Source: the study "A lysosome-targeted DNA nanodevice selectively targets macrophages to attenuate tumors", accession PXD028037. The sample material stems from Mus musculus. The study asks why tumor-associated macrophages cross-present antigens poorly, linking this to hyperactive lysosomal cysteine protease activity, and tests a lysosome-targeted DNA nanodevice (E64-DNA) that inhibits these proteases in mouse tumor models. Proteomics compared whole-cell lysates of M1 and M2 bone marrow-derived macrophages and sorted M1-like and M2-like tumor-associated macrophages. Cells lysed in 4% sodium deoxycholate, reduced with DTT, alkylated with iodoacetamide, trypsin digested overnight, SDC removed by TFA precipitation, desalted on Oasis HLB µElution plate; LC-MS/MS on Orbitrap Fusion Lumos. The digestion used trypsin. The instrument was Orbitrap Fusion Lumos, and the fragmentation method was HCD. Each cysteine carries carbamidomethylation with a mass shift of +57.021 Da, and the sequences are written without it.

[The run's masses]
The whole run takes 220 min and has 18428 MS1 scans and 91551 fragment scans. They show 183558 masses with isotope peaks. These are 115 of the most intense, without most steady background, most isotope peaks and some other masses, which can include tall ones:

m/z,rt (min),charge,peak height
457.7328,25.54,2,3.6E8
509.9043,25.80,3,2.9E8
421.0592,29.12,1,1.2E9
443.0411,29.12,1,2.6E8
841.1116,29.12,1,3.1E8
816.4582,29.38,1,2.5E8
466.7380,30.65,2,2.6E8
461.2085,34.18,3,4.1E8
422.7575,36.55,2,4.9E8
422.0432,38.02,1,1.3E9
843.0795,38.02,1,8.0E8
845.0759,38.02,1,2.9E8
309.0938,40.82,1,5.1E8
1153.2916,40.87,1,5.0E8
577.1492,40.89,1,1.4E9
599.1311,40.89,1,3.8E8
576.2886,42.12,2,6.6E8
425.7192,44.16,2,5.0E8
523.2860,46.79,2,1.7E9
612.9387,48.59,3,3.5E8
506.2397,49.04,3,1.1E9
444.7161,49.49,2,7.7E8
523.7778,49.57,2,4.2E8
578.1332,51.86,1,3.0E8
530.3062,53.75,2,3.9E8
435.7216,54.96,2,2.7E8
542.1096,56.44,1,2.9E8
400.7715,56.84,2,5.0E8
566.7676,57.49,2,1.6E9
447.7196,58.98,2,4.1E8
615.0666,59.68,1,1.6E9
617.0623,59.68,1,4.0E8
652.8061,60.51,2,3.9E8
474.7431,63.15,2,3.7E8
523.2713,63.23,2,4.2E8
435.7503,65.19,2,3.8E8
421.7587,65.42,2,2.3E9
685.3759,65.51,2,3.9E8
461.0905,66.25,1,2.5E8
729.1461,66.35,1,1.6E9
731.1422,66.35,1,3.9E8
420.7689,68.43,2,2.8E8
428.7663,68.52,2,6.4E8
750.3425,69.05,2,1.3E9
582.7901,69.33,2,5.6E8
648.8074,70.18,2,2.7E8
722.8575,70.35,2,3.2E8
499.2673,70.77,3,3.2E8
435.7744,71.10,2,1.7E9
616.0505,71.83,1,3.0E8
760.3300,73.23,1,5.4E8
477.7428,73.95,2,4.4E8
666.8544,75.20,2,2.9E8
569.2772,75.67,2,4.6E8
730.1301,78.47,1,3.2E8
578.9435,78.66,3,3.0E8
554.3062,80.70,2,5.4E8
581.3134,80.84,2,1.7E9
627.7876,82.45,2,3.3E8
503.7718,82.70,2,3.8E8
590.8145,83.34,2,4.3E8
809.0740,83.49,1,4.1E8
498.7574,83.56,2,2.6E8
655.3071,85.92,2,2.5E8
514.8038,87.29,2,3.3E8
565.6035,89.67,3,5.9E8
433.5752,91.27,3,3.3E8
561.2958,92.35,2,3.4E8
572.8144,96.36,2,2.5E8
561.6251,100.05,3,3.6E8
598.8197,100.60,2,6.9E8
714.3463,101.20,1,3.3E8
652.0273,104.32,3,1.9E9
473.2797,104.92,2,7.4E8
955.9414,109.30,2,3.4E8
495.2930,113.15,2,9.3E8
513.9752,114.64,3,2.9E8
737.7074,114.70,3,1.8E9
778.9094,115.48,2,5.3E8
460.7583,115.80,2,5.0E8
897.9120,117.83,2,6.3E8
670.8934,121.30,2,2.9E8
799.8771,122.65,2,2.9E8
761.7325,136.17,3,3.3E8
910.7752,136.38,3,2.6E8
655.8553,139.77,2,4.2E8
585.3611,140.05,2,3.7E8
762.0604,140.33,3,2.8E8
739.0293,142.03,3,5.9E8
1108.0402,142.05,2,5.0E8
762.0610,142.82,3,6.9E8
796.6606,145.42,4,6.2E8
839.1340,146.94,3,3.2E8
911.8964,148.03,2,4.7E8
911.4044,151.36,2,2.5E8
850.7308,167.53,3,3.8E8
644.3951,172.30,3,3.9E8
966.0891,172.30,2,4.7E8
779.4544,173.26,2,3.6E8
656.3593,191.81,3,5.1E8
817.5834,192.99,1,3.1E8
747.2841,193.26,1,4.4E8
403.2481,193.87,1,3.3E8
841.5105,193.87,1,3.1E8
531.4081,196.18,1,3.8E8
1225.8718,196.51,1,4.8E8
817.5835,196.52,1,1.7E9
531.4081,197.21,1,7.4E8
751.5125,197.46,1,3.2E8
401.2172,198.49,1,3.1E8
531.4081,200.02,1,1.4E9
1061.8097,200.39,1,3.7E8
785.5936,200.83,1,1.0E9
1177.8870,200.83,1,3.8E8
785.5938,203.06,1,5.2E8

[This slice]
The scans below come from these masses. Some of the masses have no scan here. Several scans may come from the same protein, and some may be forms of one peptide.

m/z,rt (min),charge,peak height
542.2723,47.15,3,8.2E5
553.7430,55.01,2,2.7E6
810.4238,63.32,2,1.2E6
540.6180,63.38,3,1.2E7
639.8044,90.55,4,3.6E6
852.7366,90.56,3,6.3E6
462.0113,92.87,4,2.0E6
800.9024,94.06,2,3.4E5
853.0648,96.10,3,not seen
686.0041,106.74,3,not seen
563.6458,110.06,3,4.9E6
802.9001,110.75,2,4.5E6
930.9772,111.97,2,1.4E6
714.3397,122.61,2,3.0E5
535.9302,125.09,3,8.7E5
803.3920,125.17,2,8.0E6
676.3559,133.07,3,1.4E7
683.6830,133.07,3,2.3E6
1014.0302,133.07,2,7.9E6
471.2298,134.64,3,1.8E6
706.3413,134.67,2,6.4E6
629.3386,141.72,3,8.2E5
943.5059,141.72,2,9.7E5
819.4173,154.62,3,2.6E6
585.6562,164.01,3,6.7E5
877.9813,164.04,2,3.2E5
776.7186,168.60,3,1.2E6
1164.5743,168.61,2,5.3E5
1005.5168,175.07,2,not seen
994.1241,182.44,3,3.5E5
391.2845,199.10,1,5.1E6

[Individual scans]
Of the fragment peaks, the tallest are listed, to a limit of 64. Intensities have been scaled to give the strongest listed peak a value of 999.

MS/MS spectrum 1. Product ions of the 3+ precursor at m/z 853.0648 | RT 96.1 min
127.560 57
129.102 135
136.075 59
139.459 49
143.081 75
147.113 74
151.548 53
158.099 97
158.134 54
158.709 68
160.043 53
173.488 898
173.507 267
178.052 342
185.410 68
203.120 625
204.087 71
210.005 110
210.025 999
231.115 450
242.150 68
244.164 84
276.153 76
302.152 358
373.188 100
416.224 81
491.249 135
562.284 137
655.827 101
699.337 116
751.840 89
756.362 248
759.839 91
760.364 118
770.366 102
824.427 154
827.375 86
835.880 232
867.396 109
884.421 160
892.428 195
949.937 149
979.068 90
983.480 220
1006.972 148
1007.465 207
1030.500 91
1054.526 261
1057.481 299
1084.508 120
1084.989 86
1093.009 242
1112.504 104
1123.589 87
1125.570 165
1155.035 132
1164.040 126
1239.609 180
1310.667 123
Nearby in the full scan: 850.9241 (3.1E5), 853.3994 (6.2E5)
Suggested sequence: MVAAATNN(+0.98)LCEAANAAVQGHASQEK (prob. 0.90) or MVAAATN(+0.98)NLCEAANAAVQGHASQEK (prob. 0.10)
The doubt is over which residue is modified.
Source protein: Talin-1 (Tln1, P26039)
Fragment annotation (best match):
- 129.102: y1-H2O
- 143.081: internal-AA
- 147.113: y1
- 203.120: a2
- 231.115: b2
- 242.150: internal-VAA
- 276.153: y2
- 302.152: b3
- 373.188: b4
- 491.249: y4
- 562.284: y5
- 655.827: y13^2
- 699.337: y6
- 756.362: y7
- 827.375: y16-NH3^2
- 835.880: y16^2
- 867.396: y8-NH3
- 884.421: y8
- 892.428: y17^2
- 949.937: y18^2
- 983.480: y9
- 1006.972: y19^2
- 1054.526: y10
- 1057.481: y20^2
- 1093.009: y21^2
- 1125.570: y11
- 1155.035: y23-H2O^2
- 1164.040: y23^2
- 1239.609: y12

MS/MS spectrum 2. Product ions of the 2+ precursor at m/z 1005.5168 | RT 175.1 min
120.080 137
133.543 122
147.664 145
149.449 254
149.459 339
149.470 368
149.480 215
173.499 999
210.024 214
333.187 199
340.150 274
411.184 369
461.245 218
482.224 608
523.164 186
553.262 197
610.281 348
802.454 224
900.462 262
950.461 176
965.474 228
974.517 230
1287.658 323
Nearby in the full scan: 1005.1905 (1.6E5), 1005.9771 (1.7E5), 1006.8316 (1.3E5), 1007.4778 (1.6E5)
Suggested sequence: LN(-17.03)EAAAGLNQAATELVQASR (prob. 0.70)
Source protein: Talin-1 (Tln1, P26039), if the peptide is right
Fragment annotation:
- 333.187: y3
- 340.150: b3
- 411.184: b4
- 461.245: y4
- 482.224: b5
- 553.262: b6
- 610.281: b7
- 802.454: y7
- 900.462: y18^2
- 965.474: b10
- 974.517: y9
- 1287.658: y12

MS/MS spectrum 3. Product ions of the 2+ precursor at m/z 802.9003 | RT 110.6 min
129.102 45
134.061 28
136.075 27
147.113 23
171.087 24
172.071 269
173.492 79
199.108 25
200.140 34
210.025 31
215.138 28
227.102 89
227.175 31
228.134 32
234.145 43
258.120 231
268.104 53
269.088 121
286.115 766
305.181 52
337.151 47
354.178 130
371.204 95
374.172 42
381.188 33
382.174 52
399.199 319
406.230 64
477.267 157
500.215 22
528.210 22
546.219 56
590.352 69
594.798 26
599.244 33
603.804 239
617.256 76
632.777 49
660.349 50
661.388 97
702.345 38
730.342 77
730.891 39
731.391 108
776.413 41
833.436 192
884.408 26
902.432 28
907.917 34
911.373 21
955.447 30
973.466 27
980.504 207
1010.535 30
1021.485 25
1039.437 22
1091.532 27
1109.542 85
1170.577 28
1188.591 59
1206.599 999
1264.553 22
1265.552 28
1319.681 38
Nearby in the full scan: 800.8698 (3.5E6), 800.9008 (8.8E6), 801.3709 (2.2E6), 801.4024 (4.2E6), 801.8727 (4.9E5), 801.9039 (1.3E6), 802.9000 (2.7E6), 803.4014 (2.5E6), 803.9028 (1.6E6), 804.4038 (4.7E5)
Suggested sequence: NGNLPEFGDAIATASK (prob. 0.99)
Source protein: Talin-1 (Tln1, P26039)
Fragment annotation:
- 129.102: y1-H2O
- 147.113: y1
- 172.071: b2
- 199.108: internal-PE-CO
- 200.140: internal-NL-CO
- 227.102: internal-PE
- 228.134: internal-NL
- 234.145: y2
- 258.120: a3
- 268.104: b3-H2O
- 269.088: b3-NH3
- 286.115: b3
- 305.181: y3
- 371.204: a4
- 374.172: internal-PEF
- 381.188: b4-H2O
- 382.174: b4-NH3
- 399.199: b4
- 406.230: y4
- 477.267: y5
- 546.219: internal-PEFGD
- 590.352: y6
- 594.798: y12-H2O^2
- 603.804: y12^2
- 617.256: internal-PEFGDA
- 660.349: y13^2
- 661.388: y7
- 776.413: y8
- 833.436: y9
- 980.504: y10
- 1091.532: y11-H2O
- 1109.542: y11
- 1188.591: y12-H2O
- 1206.599: y12
- 1319.681: y13

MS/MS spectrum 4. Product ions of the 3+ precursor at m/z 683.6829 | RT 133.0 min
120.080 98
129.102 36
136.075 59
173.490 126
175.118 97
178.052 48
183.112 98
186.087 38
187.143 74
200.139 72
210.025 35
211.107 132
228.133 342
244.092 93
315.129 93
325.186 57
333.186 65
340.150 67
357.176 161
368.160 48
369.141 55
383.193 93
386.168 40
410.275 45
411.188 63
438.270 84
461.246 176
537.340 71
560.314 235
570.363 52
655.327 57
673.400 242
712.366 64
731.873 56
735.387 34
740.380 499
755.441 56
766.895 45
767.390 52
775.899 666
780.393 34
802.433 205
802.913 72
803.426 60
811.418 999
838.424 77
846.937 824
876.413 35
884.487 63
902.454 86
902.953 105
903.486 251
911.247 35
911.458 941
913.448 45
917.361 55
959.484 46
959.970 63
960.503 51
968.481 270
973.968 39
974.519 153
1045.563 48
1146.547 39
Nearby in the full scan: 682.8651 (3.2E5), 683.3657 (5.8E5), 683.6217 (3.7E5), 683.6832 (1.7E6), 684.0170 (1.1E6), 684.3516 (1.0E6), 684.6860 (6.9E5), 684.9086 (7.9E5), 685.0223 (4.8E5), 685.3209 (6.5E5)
Suggested sequence: unidentified

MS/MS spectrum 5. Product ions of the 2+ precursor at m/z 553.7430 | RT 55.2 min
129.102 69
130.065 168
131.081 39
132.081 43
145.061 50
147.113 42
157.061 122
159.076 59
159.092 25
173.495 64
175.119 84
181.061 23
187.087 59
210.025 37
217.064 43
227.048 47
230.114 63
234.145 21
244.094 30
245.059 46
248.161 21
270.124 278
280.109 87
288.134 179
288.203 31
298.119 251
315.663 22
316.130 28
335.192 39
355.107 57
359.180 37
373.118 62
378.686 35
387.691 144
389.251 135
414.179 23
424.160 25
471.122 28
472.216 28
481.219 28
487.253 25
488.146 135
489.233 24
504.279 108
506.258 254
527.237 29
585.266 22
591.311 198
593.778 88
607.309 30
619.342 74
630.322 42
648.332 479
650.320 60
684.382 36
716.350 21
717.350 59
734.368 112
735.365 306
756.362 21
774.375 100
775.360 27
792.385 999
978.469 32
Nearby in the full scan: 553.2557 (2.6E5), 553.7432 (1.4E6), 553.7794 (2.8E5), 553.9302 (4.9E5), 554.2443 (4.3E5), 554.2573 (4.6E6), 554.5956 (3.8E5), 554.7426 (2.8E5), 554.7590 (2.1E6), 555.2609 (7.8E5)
Suggested sequence: unassigned

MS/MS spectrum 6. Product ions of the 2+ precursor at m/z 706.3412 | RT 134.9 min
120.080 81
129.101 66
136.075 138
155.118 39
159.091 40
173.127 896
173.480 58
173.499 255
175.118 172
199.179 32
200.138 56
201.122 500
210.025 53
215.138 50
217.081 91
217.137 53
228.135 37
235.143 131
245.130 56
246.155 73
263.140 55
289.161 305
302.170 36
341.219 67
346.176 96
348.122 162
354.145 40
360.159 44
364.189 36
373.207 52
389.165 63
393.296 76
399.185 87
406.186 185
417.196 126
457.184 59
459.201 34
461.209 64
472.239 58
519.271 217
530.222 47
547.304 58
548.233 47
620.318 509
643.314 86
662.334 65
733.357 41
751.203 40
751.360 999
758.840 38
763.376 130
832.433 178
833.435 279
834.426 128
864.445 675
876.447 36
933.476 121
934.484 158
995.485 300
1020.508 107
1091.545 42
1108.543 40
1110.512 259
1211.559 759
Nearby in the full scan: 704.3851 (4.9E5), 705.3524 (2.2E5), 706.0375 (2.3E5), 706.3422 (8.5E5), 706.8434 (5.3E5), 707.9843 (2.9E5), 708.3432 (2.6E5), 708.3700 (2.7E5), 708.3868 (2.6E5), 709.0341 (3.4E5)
Suggested sequence: TVTDMLMTICAR (prob. 0.99)
Source protein: Talin-1 (Tln1, P26039)
Fragment annotation:
- 173.127: a2
- 175.118: y1
- 201.122: b2
- 215.138: internal-TI
- 217.081: internal-TD
- 217.137: internal-ML-CO
- 245.130: internal-ML
- 246.155: y2
- 302.170: b3
- 346.176: internal-LMT
- 348.122: internal-TDM
- 360.159: internal-DML
- 389.165: y3-NH3
- 399.185: b4-H2O
- 406.186: y3
- 417.196: b4
- 461.209: internal-TDML
- 519.271: y4
- 530.222: b5-H2O
- 548.233: b5
- 620.318: y5
- 643.314: b6-H2O
- 733.357: y6-H2O
- 751.360: y6
- 864.445: y7
- 995.485: y8
- 1110.512: y9
- 1211.559: y10

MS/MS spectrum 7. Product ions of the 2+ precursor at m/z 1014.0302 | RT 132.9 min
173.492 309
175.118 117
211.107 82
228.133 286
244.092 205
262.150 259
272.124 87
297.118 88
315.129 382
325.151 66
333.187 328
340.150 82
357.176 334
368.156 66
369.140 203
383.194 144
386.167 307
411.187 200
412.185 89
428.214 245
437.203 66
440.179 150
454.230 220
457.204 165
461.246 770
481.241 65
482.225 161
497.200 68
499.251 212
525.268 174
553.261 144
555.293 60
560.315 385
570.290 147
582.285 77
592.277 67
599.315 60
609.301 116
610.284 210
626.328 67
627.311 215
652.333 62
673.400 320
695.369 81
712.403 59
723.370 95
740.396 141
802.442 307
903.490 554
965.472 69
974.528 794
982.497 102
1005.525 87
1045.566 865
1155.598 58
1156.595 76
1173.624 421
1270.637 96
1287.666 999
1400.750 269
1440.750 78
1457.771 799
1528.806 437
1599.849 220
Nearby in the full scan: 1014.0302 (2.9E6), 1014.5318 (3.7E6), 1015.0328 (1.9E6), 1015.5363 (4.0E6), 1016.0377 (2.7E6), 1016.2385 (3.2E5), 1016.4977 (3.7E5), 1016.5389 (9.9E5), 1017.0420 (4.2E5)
Suggested sequence: LNEAAAGLNQAATELVQASR (prob. 0.98)
Source protein: Talin-1 (Tln1, P26039)
Fragment annotation:
- 175.118: y1
- 211.107: b2-NH3
- 228.133: b2
- 244.092: internal-NE
- 262.150: y2
- 272.124: internal-EAA
- 297.118: internal-NEA-H2O
- 315.129: internal-NEA
- 333.187: y3
- 340.150: b3-NH3
- 357.176: b3
- 386.167: internal-NEAA
- 411.187: b4-NH3
- 428.214: b4
- 461.246: y4
- 481.241: b5-H2O
- 482.225: b5-NH3
- 499.251: b5
- 553.261: b6-NH3
- 560.315: y5
- 570.290: b6
- 599.315: a7
- 609.301: b7-H2O
- 610.284: b7-NH3
- 627.311: b7
- 673.400: y6
- 712.403: a8
- 723.370: b8-NH3
- 740.396: b8
- 802.442: y7
- 903.490: y8
- 965.472: b10-NH3
- 974.528: y9
- 982.497: b10
- 1005.525: parent-NH3^2
- 1045.566: y10
- 1156.595: y11-NH3
- 1173.624: y11
- 1270.637: y12-NH3
- 1287.666: y12
- 1400.750: y13
- 1440.750: y14-NH3
- 1457.771: y14
- 1528.806: y15
- 1599.849: y16

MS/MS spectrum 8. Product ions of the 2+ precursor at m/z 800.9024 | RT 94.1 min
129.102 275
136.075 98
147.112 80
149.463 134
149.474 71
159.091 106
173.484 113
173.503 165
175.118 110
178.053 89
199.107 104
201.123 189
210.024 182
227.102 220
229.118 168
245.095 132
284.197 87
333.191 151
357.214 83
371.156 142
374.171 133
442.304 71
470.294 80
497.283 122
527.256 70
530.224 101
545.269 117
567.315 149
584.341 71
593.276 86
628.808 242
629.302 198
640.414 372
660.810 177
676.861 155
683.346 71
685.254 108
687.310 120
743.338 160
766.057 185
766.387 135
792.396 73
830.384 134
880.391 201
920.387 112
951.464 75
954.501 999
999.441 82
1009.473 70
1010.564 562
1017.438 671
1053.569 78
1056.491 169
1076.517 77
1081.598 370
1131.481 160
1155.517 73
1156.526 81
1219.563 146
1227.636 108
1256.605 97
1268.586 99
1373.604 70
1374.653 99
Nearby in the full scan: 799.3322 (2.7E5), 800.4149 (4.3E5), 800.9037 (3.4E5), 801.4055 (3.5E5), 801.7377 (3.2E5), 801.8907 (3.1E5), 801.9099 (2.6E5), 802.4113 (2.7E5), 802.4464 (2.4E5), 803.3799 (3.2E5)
Suggested sequence: PEFSSVPAQISPEGR (prob. 0.90)
Source protein: Talin-1 (Tln1, P26039)
Fragment annotation:
- 175.118: y1
- 199.107: a2
- 227.102: b2
- 371.156: internal-SPEG
- 374.171: b3
- 527.256: y5-H2O
- 530.224: b5-H2O
- 545.269: y5
- 629.302: b6-H2O
- 792.396: parent-NH3^2
- 954.501: y9
- 1053.569: y10
- 1227.636: y12

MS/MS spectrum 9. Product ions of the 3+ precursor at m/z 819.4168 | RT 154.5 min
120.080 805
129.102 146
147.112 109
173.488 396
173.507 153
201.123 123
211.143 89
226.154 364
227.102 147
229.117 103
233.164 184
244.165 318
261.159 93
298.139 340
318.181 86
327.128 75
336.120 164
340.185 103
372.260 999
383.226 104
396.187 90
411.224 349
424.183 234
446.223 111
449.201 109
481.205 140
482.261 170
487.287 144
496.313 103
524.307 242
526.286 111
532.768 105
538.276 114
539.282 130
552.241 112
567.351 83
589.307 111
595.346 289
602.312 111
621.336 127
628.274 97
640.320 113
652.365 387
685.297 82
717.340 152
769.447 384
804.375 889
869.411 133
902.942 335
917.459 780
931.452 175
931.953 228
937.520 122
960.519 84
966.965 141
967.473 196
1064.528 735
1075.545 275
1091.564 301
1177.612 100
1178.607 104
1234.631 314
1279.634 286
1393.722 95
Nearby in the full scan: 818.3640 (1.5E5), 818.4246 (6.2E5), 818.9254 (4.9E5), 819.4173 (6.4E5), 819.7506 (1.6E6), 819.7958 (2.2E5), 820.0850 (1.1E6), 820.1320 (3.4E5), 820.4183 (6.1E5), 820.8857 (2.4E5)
Suggested sequence: IPEALAGPPNDFGLFLSDDDPKK (prob. 0.98)
Source protein: Talin-1 (Tln1, P26039)
Fragment annotation:
- 120.080: immonium F
- 129.102: y1-H2O
- 147.112: y1
- 201.123: internal-LS
- 211.143: b2
- 226.154: internal-PK
- 227.102: internal-PE
- 233.164: internal-LF-CO
- 261.159: internal-LF
- 298.139: internal-PEA
- 318.181: internal-FGL
- 327.128: internal-PND
- 340.185: b3
- 372.260: y3
- 383.226: a4
- 411.224: b4
- 424.183: internal-PPND
- 482.261: internal-PEALA
- 487.287: y4
- 496.313: a5
- 524.307: b5
- 532.768: y9^2
- 539.282: internal-PEALAG
- 567.351: a6
- 589.307: y10^2
- 595.346: b6
- 602.312: y5
- 628.274: internal-PPNDFG
- 652.365: b7
- 717.340: y6
- 804.375: y7
- 902.942: y16^2
- 917.459: y8
- 931.452: y17^2
- 931.953: y17^2 M+1
- 960.519: b10
- 966.965: y18^2
- 967.473: y18^2 M+1
- 1064.528: y9
- 1075.545: b11
- 1177.612: y10
- 1178.607: y10 M+1
- 1234.631: y11
- 1279.634: b13

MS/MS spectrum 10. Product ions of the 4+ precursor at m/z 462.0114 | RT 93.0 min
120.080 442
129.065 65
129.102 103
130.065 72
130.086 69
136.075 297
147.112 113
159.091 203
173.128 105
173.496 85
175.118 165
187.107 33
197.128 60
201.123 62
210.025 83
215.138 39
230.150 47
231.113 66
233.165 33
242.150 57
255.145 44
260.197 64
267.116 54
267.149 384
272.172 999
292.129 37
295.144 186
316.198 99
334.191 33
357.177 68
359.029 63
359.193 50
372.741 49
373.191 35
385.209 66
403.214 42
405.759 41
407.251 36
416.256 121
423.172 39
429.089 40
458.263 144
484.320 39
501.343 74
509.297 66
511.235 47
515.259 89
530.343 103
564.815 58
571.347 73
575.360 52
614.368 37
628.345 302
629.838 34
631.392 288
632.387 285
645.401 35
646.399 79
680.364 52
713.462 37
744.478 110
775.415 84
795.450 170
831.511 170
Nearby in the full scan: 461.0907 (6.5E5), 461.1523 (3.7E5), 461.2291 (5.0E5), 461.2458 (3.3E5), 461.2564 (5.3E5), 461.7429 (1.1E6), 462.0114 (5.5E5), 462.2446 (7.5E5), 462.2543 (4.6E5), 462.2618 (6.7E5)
Suggested sequence: TKEVIQEWSLTNIKR (prob. 0.99)
Source protein: Talin-1 (Tln1, P26039)
Fragment annotation:
- 159.091: immonium W
- 175.118: y1
- 230.150: b2
- 316.198: y5^2
- 359.193: b3
- 372.741: y6^2
- 407.251: y7-H2O^2
- 416.256: y7^2
- 458.263: b4
- 509.297: y8^2
- 530.343: y4
- 564.815: y9-H2O^2
- 571.347: b5
- 614.368: y5-NH3
- 631.392: y5
- 744.478: y6
- 831.511: y7

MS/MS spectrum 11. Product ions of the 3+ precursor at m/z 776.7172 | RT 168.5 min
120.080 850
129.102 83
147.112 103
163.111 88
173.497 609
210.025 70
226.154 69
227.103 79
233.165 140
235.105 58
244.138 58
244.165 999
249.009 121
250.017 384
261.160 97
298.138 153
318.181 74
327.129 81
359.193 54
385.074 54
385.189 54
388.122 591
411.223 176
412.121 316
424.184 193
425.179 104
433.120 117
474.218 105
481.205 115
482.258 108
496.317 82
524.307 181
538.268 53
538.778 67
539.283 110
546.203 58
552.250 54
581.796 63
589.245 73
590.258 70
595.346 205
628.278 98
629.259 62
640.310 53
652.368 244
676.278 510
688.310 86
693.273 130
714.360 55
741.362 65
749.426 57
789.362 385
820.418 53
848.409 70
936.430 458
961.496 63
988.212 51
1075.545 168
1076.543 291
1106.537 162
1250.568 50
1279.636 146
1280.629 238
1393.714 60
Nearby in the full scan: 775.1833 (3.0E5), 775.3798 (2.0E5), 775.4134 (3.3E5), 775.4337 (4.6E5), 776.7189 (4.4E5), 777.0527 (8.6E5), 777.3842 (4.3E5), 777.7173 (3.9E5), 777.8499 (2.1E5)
Compared with scan 9, the neutral mass is about 128.10 Da lighter. Shared peaks include that scan's b4, b5, b6, b7, b11, b13 and y1. Shifted by that mass: scan 9's y3 to 244.165 (y2 here), y4 to 359.193 (y3 here), y5 to 474.218 (y4 here), y6 to 589.245 (y5 here), y7 to 676.278 (y6 here).
Suggested sequence: IPEALAGPPNDFGLFLSDDDPK (prob. 0.99)
Source protein: Talin-1 (Tln1, P26039)
Fragment annotation:
- 120.080: immonium F
- 129.102: y1-H2O
- 147.112: y1
- 226.154: y2-H2O
- 227.103: internal-PE
- 233.165: internal-LF-CO
- 244.165: y2
- 261.160: internal-LF
- 298.138: internal-PEA
- 318.181: internal-FGL
- 327.129: internal-PND
- 359.193: y3
- 411.223: b4
- 424.184: internal-PPND
- 433.120: internal-SDDD
- 474.218: y4
- 482.258: internal-PEALA
- 524.307: b5
- 539.283: internal-PEALAG
- 589.245: y5
- 595.346: b6
- 652.368: b7
- 676.278: y6
- 749.426: b8
- 789.362: y7
- 936.430: y8
- 1075.545: b11
- 1106.537: y10
- 1279.636: b13

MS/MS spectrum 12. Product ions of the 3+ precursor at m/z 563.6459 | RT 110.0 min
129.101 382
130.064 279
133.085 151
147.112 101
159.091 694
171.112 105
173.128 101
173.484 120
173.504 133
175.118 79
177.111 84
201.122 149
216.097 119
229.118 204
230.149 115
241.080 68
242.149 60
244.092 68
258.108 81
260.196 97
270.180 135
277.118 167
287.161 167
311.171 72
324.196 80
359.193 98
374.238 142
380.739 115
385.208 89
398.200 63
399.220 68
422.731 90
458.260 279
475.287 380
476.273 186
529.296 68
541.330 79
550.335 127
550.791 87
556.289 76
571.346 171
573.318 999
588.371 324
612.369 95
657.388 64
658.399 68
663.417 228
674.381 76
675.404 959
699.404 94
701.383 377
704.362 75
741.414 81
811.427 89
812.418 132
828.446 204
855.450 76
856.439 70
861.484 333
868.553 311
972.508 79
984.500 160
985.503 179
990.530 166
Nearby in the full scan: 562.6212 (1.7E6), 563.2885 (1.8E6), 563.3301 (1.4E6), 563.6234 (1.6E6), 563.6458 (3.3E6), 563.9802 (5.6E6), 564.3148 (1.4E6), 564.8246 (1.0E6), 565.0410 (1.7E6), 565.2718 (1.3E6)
Relative to scan 10, this peptide measures about 156.10 Da lighter. The peaks in common include scan 10's b2, b3, b4 and b5. Moved by the same mass: scan 10's y4 to 374.238 (y3 here), y5 to 475.287 (y4 here), y6 to 588.371 (y5 here), y7 to 675.404 (y6 here).
Suggested sequence: TKEVIQEWSLTNIK (prob. 0.99)
Source protein: Talin-1 (Tln1, P26039)
Fragment annotation:
- 129.101: y1-H2O
- 147.112: y1
- 159.091: immonium W
- 173.128: internal-SL-CO
- 201.122: internal-SL
- 216.097: internal-TN
- 229.118: internal-EV
- 230.149: b2
- 242.149: internal-IQ
- 258.108: internal-QE
- 260.196: y2
- 359.193: b3
- 374.238: y3
- 422.731: y7-NH3^2
- 458.260: b4
- 475.287: y4
- 550.791: y9-H2O^2
- 571.346: b5
- 588.371: y5
- 657.388: y6-H2O
- 675.404: y6
- 699.404: b6
- 811.427: b7-NH3
- 828.446: b7
- 861.484: y7
- 972.508: y8-H2O
- 990.530: y8

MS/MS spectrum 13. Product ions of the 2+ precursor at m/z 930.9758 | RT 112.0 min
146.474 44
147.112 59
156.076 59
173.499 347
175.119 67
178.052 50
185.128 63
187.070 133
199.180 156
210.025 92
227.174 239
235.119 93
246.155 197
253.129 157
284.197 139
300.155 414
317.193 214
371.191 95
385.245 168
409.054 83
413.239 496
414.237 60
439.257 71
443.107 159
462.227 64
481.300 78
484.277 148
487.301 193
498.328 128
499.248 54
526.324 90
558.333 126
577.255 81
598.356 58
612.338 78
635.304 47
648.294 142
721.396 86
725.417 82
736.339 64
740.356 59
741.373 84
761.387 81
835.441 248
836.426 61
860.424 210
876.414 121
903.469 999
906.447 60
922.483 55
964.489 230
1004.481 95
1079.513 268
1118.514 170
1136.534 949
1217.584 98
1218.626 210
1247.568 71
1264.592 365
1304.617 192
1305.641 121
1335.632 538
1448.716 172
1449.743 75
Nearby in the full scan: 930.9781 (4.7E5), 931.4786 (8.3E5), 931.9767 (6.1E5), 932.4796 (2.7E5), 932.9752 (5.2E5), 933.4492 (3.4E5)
Suggested sequence: LLGEIAQGN(+0.98)ENYAGIAAR (prob. 0.98)
Source protein: Talin-1 (Tln1, P26039)
Fragment annotation:
- 175.119: y1
- 185.128: internal-IA
- 187.070: internal-GE
- 199.180: a2
- 227.174: b2
- 246.155: y2
- 284.197: b3
- 300.155: internal-LGE
- 317.193: y3
- 371.191: internal-GEIA
- 385.245: a4
- 413.239: b4
- 487.301: y5
- 498.328: a5
- 526.324: b5
- 558.333: y6
- 721.396: y7
- 725.417: b7
- 835.441: y8
- 964.489: y9
- 1079.513: y10
- 1118.514: y11-H2O
- 1136.534: y11
- 1247.568: y12-NH3
- 1264.592: y12
- 1335.632: y13
- 1448.716: y14

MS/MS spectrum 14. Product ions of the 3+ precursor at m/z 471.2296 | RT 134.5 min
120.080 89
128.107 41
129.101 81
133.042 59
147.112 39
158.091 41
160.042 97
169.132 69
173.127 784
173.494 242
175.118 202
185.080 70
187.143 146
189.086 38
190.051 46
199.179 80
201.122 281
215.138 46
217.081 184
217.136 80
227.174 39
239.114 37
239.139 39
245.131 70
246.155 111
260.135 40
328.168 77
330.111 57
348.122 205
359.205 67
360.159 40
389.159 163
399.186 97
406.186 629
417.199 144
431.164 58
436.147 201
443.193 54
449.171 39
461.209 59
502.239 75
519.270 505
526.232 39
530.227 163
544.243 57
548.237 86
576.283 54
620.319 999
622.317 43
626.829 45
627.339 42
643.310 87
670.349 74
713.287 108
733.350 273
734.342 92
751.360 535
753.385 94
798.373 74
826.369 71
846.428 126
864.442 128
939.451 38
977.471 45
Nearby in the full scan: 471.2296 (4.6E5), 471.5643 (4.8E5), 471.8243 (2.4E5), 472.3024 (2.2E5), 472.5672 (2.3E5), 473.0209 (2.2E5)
Same neutral mass as scan 6, at another charge and at about the same time. The peaks in common include scan 6's b5, y1, y2, y3, y4, y5, y6 and y7.
Suggested sequence: TVTDMLMTICAR (prob. 0.99)
Source protein: Talin-1 (Tln1, P26039)
Fragment annotation:
- 133.042: immonium C(cam)
- 158.091: y1-NH3
- 173.127: a2
- 175.118: y1
- 187.143: internal-TI-CO
- 189.086: internal-TD-CO
- 201.122: b2
- 215.138: internal-TI
- 217.081: internal-TD
- 217.136: internal-ML-CO
- 245.131: internal-ML
- 246.155: y2
- 260.135: y4^2
- 330.111: internal-TDM-H2O
- 348.122: internal-TDM
- 360.159: internal-DML
- 389.159: y3-NH3
- 399.186: b4-H2O
- 406.186: y3
- 417.199: b4
- 461.209: internal-TDML
- 502.239: y4-NH3
- 519.270: y4
- 530.227: b5-H2O
- 548.237: b5
- 620.319: y5
- 643.310: b6-H2O
- 733.350: y6-H2O
- 734.342: y6-NH3
- 751.360: y6
- 846.428: y7-H2O
- 864.442: y7
- 977.471: y8-H2O

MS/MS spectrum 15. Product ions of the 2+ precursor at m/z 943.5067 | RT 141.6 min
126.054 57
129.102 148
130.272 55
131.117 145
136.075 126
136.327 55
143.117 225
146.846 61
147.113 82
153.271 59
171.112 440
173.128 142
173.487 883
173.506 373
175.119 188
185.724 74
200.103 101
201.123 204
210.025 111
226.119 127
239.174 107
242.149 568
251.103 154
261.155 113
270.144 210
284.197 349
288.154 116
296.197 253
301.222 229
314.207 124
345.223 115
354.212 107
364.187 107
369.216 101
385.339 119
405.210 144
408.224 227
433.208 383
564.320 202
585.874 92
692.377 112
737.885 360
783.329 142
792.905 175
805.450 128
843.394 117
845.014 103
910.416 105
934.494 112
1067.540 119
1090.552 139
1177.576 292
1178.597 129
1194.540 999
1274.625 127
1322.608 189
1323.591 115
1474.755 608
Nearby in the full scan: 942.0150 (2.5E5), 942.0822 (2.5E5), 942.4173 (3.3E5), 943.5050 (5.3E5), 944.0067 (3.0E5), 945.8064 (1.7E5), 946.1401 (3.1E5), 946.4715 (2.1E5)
Suggested sequence: AVLQPSINEEIQGVFNK (prob. 0.99)
Source protein: Deoxynucleotidyltransferase terminal-interacting protein 1 (Dnttip1, Q99LB0)
Fragment annotation:
- 129.102: y1-H2O
- 143.117: a2
- 147.113: y1
- 171.112: b2
- 261.155: y2
- 284.197: b3
- 408.224: y3
- 564.320: y5
- 692.377: y6
- 737.885: y13^2
- 792.905: y14-H2O^2
- 805.450: y7
- 934.494: y8
- 1177.576: y10
- 1474.755: y13

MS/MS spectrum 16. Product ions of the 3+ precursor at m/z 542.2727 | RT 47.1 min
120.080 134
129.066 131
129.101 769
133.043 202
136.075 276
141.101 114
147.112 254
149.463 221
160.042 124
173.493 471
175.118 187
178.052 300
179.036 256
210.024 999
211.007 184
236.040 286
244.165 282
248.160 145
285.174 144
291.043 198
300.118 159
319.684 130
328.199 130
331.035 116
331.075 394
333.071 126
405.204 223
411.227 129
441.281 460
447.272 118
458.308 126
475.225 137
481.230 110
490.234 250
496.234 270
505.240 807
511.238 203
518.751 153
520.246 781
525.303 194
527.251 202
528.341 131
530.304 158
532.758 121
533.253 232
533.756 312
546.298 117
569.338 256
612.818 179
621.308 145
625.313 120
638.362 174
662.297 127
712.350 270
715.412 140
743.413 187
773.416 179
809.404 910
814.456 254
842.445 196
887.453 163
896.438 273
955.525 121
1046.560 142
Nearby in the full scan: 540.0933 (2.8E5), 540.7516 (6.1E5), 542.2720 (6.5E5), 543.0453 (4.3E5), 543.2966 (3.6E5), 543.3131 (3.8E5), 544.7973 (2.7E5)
Suggested sequence: KAGALQCSPSDVYTK (prob. 0.99)
Source protein: Talin-1 (Tln1, P26039)
Fragment annotation:
- 120.080: b3-H2O^2
- 129.101: y1-H2O
- 133.043: immonium C(cam)
- 136.075: immonium Y
- 147.112: y1
- 248.160: y2
- 285.174: b6^2
- 300.118: internal-PSD
- 328.199: b4
- 405.204: y7^2
- 411.227: y3
- 441.281: b5
- 569.338: b6
- 625.313: y5
- 712.350: y6
- 809.404: y7
- 896.438: y8

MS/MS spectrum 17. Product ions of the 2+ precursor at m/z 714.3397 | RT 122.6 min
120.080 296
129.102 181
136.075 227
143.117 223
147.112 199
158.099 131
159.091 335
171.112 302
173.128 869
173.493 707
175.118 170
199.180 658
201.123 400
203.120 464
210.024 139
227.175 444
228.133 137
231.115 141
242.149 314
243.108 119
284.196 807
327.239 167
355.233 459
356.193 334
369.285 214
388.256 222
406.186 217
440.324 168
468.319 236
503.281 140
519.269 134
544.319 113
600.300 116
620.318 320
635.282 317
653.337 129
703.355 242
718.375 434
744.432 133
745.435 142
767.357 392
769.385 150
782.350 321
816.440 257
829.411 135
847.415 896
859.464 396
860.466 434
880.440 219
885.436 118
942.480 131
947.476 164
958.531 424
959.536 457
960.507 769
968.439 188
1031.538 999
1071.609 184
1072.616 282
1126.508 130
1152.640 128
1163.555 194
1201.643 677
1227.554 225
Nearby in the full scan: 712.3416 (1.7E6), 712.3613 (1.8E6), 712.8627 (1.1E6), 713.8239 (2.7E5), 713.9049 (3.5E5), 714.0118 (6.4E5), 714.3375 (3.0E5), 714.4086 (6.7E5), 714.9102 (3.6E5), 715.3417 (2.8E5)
Compared with scan 6, this peptide measures about 16.00 Da heavier. Shared peaks include that scan's b2, y1, y3, y4 and y5. Moved by the same mass: that scan's y6 to 767.357, y7 to 880.440, y9 to 1126.508, y10 to 1227.554.
Suggested sequence: TVTDMLM(+15.99)TICAR (prob. 0.99)
Source protein: Talin-1 (Tln1, P26039)
Fragment annotation:
- 173.128: a2
- 175.118: y1
- 201.123: b2
- 406.186: y3
- 519.269: y4
- 620.318: y5
- 703.355: y6-CH4SO
- 767.357: y6
- 816.440: y7-CH4SO
- 880.440: y7
- 947.476: y8-CH4SO
- 1126.508: y9
- 1163.555: y10-CH4SO
- 1227.554: y10
Another precursor seems to contribute: ILGLAIESQDAGIK [z=2] - y1 147.112, b2 227.175, b3 284.196, y4 388.256, b5 468.319, y5 503.281, y7 718.375, y8 847.415, y10 1031.538, y12 1201.643

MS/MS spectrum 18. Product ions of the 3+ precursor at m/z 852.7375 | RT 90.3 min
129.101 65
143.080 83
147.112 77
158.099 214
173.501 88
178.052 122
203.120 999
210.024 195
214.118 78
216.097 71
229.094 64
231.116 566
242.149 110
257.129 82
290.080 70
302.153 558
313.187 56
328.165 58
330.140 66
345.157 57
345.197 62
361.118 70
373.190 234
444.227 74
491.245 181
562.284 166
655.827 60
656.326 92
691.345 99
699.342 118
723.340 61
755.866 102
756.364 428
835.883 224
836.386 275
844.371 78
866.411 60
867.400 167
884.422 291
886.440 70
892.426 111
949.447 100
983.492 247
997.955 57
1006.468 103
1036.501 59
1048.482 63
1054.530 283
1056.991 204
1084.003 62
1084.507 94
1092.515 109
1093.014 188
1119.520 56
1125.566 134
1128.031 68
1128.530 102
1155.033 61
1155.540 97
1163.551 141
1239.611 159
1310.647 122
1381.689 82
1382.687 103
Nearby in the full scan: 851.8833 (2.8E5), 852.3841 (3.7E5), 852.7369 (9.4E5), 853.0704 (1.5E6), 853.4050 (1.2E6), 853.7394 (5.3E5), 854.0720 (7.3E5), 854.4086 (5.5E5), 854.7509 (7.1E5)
Compared with scan 1, this peptide measures about 0.98 Da lighter. Recurring here: scan 1's y8, y9, y10, y11, y12, y13^2, y16^2 and y17^2. Moved by the same mass, divided by the ion's charge: scan 1's y18^2 to 949.447, y19^2 to 1006.468, y20^2 to 1056.991, y21^2 to 1092.515, y23^2 to 1163.551.
Suggested sequence: MVAAATNNLCEAANAAVQGHASQEK (prob. 0.99)
Source protein: Talin-1 (Tln1, P26039)
Fragment annotation:
- 129.101: y1-H2O
- 143.080: internal-AA
- 147.112: y1
- 203.120: a2
- 214.118: internal-AAA
- 216.097: internal-TN
- 229.094: internal-NN
- 231.116: b2
- 242.149: internal-VAA
- 290.080: internal-CE
- 302.153: b3
- 313.187: internal-VAAA
- 330.140: internal-TNN
- 345.197: a4
- 361.118: internal-CEA
- 373.190: b4
- 444.227: b5
- 491.245: y4
- 562.284: y5
- 655.827: y13^2
- 656.326: y13^2 M+1
- 691.345: y14^2
- 699.342: y6
- 755.866: y15^2
- 756.364: y7
- 835.883: y16^2
- 836.386: y16^2 M+1
- 866.411: y8-H2O
- 867.400: y8-NH3
- 884.422: y8
- 886.440: b9
- 892.426: y17^2
- 949.447: y18^2
- 983.492: y9
- 997.955: b20^2
- 1006.468: y19^2
- 1048.482: y20-NH3^2
- 1054.530: y10
- 1056.991: y20^2
- 1084.003: y21-NH3^2
- 1084.507: y21-NH3^2 M+1
- 1092.515: y21^2
- 1093.014: y21^2 M+1
- 1119.520: y22-NH3^2
- 1125.566: y11
- 1128.031: y22^2
- 1128.530: y22^2 M+1
- 1155.033: y23-NH3^2
- 1155.540: y23-NH3^2 M+1
- 1163.551: y23^2
- 1239.611: y12
- 1310.647: y13
- 1381.689: y14
- 1382.687: y14 M+1

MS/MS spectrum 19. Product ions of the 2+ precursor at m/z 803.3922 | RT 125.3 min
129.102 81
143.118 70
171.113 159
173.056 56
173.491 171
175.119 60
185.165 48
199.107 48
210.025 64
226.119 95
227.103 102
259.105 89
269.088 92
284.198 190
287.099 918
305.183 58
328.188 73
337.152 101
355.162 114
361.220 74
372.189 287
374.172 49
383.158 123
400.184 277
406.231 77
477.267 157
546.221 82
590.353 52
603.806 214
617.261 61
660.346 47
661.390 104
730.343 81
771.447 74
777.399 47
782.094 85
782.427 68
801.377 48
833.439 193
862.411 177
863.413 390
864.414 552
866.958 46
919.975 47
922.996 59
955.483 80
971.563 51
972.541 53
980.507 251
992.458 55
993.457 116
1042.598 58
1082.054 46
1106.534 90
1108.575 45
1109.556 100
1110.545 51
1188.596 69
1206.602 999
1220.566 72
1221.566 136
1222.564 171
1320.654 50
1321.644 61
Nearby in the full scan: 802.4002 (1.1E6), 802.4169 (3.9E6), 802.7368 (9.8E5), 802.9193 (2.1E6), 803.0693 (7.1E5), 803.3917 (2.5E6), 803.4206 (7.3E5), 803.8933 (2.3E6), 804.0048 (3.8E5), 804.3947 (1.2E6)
Against scan 3, this peptide measures about 0.98 Da heavier. Recurring here: that scan's y6, y7, y9, y10, y11, y12, y12^2 and y13^2. Moved by the same mass: that scan's b2 to 173.056, b3 to 287.099, b4 to 400.184.
Suggested sequence: N(+0.98)GNLPEFGDAIATASK (prob. 0.95)
Source protein: Talin-1 (Tln1, P26039)
Fragment annotation:
- 129.102: y1-H2O
- 173.056: b2
- 199.107: internal-PE-CO
- 227.103: internal-PE
- 259.105: a3
- 269.088: b3-H2O
- 287.099: b3
- 305.183: y3
- 372.189: a4
- 374.172: internal-PEF
- 383.158: b4-NH3
- 400.184: b4
- 406.231: y4
- 477.267: y5
- 546.221: internal-PEFGD
- 590.353: y6
- 603.806: y12^2
- 617.261: internal-PEFGDA
- 660.346: y13^2
- 661.390: y7
- 833.439: y9
- 980.507: y10
- 1109.556: y11
- 1188.596: y12-H2O
- 1206.602: y12

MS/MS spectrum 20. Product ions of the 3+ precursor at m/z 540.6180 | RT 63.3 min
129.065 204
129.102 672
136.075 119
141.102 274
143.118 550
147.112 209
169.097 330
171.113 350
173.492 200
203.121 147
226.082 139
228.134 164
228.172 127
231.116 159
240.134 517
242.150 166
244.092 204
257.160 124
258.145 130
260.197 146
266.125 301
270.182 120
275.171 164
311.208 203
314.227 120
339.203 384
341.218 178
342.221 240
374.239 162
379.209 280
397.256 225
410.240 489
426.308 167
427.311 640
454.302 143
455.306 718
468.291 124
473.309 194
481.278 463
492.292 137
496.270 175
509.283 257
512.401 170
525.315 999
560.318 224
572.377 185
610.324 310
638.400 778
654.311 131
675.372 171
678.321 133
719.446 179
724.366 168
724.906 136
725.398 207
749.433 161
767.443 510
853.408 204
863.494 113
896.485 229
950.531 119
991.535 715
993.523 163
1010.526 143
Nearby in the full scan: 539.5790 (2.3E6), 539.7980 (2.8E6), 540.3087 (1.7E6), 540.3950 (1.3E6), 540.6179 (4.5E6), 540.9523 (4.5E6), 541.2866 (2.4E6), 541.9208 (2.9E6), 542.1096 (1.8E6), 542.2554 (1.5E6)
Suggested sequence: PAAVAAENEEIGAHIK (prob. 0.99)
Source protein: Talin-1 (Tln1, P26039)
Fragment annotation:
- 129.102: y1-H2O
- 141.102: a2
- 147.112: y1
- 169.097: b2
- 240.134: b3
- 242.150: internal-AAV
- 260.197: y2
- 266.125: internal-GAH
- 311.208: a4
- 339.203: b4
- 379.209: internal-IGAH
- 397.256: y3
- 410.240: b5
- 468.291: y4
- 481.278: b6
- 525.315: y5
- 610.324: b7
- 638.400: y6
- 724.366: b8
- 749.433: y7-H2O
- 767.443: y7
- 853.408: b9
- 896.485: y8
- 1010.526: y9

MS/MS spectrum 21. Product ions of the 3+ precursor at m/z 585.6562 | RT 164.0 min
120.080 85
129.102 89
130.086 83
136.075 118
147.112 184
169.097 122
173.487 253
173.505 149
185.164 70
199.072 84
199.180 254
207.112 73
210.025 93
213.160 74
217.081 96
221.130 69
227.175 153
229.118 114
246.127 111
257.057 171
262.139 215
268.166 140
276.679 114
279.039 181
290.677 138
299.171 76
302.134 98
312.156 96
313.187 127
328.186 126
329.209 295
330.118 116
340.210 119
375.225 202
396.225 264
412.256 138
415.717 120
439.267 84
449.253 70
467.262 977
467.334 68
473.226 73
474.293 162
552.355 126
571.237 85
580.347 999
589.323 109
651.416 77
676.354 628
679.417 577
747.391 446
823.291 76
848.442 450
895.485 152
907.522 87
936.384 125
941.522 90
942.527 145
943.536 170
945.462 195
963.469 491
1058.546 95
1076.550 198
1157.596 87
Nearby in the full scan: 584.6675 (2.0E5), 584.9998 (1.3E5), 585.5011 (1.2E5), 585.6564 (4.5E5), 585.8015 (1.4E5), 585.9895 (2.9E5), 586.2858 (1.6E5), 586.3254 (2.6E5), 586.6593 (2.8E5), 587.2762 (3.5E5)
Suggested sequence: PAVQAIVLDTASDVLDK (prob. 0.99)
Source protein: Talin-1 (Tln1, P26039)
Fragment annotation:
- 129.102: y1-H2O
- 130.086: y1-NH3
- 147.112: y1
- 169.097: b2
- 185.164: internal-IV-CO
- 199.072: internal-DT-H2O
- 213.160: internal-IV
- 217.081: internal-DT
- 229.118: internal-LD
- 262.139: y2
- 268.166: b3
- 299.171: internal-AVQ
- 302.134: internal-SDV
- 313.187: internal-QAI
- 328.186: internal-VLD
- 375.225: y3
- 396.225: b4
- 412.256: internal-VQAI
- 415.717: y8-H2O^2
- 439.267: a5
- 449.253: b5-H2O
- 467.262: b5
- 473.226: y9-H2O^2
- 474.293: y4
- 552.355: a6
- 580.347: b6
- 589.323: y5
- 651.416: a7
- 676.354: y6
- 679.417: b7
- 747.391: y7
- 848.442: y8
- 907.522: b9
- 945.462: y9-H2O
- 963.469: y9
- 1058.546: y10-H2O
- 1076.550: y10
- 1157.596: y11-H2O

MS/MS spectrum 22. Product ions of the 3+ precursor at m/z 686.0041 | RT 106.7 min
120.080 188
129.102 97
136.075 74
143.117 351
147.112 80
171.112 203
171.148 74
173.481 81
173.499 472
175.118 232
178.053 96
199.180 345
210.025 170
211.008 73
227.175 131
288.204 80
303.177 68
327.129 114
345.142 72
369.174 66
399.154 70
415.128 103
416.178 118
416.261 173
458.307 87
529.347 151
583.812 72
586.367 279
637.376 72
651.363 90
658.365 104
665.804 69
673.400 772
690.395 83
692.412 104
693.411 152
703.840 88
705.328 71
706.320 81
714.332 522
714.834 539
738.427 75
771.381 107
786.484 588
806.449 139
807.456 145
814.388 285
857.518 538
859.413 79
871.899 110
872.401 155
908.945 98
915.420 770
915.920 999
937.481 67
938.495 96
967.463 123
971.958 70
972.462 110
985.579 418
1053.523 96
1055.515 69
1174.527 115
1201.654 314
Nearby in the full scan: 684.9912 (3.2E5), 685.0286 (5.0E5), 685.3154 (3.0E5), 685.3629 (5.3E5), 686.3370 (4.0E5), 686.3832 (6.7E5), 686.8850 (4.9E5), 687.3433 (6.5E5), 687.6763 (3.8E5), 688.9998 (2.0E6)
Suggested sequence: LLSDSLPPSTGTFQEAQSR + a sodium ion in place of a proton (+21.982 Da) (site open) (prob. 0.40)
Source protein: Talin-1 (Tln1, P26039), if the peptide is right
Fragment annotation:
- 120.080: immonium F
- 175.118: y1
- 199.180: a2
- 227.175: b2
- 665.804: y12^2
- 705.328: y13-H2O^2
- 714.332: y13^2
- 714.834: y13^2 M+1
- 814.388: y15^2
- 871.899: y16^2
- 872.401: y16^2 M+1
- 915.420: y17^2
- 915.920: y17^2 M+1
- 971.958: y18^2
- 972.462: y18^2 M+1

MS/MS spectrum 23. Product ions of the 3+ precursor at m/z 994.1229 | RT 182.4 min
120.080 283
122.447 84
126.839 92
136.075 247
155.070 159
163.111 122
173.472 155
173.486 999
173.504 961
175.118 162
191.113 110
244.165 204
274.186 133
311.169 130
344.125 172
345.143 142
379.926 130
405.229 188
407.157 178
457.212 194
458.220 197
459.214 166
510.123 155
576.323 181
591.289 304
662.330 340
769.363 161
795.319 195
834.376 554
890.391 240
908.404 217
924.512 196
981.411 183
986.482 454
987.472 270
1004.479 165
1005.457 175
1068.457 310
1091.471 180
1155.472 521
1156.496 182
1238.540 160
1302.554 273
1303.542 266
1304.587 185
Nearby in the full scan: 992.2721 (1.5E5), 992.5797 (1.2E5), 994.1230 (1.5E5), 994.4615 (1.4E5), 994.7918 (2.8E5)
Suggested sequence: YDQATDTILTVTENIFSSM(+15.99)GDAGEMVR (prob. 0.99)
Source protein: Talin-1 (Tln1, P26039)
Fragment annotation:
- 120.080: immonium F
- 136.075: immonium Y
- 175.118: y1
- 274.186: y2
- 345.143: internal-TEN
- 405.229: y3
- 407.157: b3
- 591.289: y5
- 662.330: y6
- 795.319: b7
- 834.376: y8
- 890.391: b8-H2O
- 908.404: b8
- 981.411: y9
- 1068.457: y10
- 1155.472: y11
- 1302.554: y12

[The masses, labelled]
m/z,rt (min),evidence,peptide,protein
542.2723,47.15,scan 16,KAGALQCSPSDVYTK,Tln1
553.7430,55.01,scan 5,not assigned,-
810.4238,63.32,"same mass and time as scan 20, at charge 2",PAAVAAENEEIGAHIK,Tln1
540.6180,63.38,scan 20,PAAVAAENEEIGAHIK,Tln1
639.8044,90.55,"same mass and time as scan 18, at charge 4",MVAAATNNLCEAANAAVQGHASQEK,Tln1
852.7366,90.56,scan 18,MVAAATNNLCEAANAAVQGHASQEK,Tln1
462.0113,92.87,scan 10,TKEVIQEWSLTNIKR,Tln1
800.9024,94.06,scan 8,PEFSSVPAQISPEGR,Tln1
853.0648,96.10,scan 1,MVAAATNN(+0.98)LCEAANAAVQGHASQEK (site uncertain),Tln1
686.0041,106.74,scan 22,LLSDSLPPSTGTFQEAQSR + a sodium ion in place of a proton (+21.982 Da) (site open) (only a guess),"Tln1, if the peptide is right"
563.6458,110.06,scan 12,TKEVIQEWSLTNIK,Tln1
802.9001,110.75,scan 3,NGNLPEFGDAIATASK,Tln1
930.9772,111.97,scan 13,LLGEIAQGN(+0.98)ENYAGIAAR,Tln1
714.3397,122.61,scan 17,TVTDMLM(+15.99)TICAR,Tln1
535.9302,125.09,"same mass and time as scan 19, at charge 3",N(+0.98)GNLPEFGDAIATASK,Tln1
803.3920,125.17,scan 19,N(+0.98)GNLPEFGDAIATASK,Tln1
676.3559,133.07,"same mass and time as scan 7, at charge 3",LNEAAAGLNQAATELVQASR,Tln1
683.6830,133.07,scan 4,not assigned,-
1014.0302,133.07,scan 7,LNEAAAGLNQAATELVQASR,Tln1
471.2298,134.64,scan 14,TVTDMLMTICAR,Tln1
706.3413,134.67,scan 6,TVTDMLMTICAR,Tln1
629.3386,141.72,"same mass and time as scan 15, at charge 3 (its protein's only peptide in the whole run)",AVLQPSINEEIQGVFNK,Dnttip1 (rests on one peptide)
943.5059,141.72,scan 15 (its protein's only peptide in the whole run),AVLQPSINEEIQGVFNK,Dnttip1 (rests on one peptide)
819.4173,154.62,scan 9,IPEALAGPPNDFGLFLSDDDPKK,Tln1
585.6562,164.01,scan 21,PAVQAIVLDTASDVLDK,Tln1
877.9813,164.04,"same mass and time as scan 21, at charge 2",PAVQAIVLDTASDVLDK,Tln1
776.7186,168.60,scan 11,IPEALAGPPNDFGLFLSDDDPK,Tln1
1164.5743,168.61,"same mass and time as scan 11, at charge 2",IPEALAGPPNDFGLFLSDDDPK,Tln1
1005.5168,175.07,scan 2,LN(-17.03)EAAAGLNQAATELVQASR (uncertain),"Tln1, if the peptide is right"
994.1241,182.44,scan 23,YDQATDTILTVTENIFSSM(+15.99)GDAGEMVR,Tln1
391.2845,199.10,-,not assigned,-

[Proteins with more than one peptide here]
- Scans 1, 3, 6, 7, 8, 9, 10, 11, 12, 13, 14, 16, 17, 18, 19, 20, 21 and 23: 14 peptides of Talin-1 (Tln1, P26039). These scans cover residues 36-58, 107-118, 344-358, 798-824, 1105-1122, 1145-1161, 1242-1261, 1416-1431, 1579-1593, 1902-1917, 1933-1947 and 2399-2423 of its 2541 residues. Scans 2 and 22 may belong here too.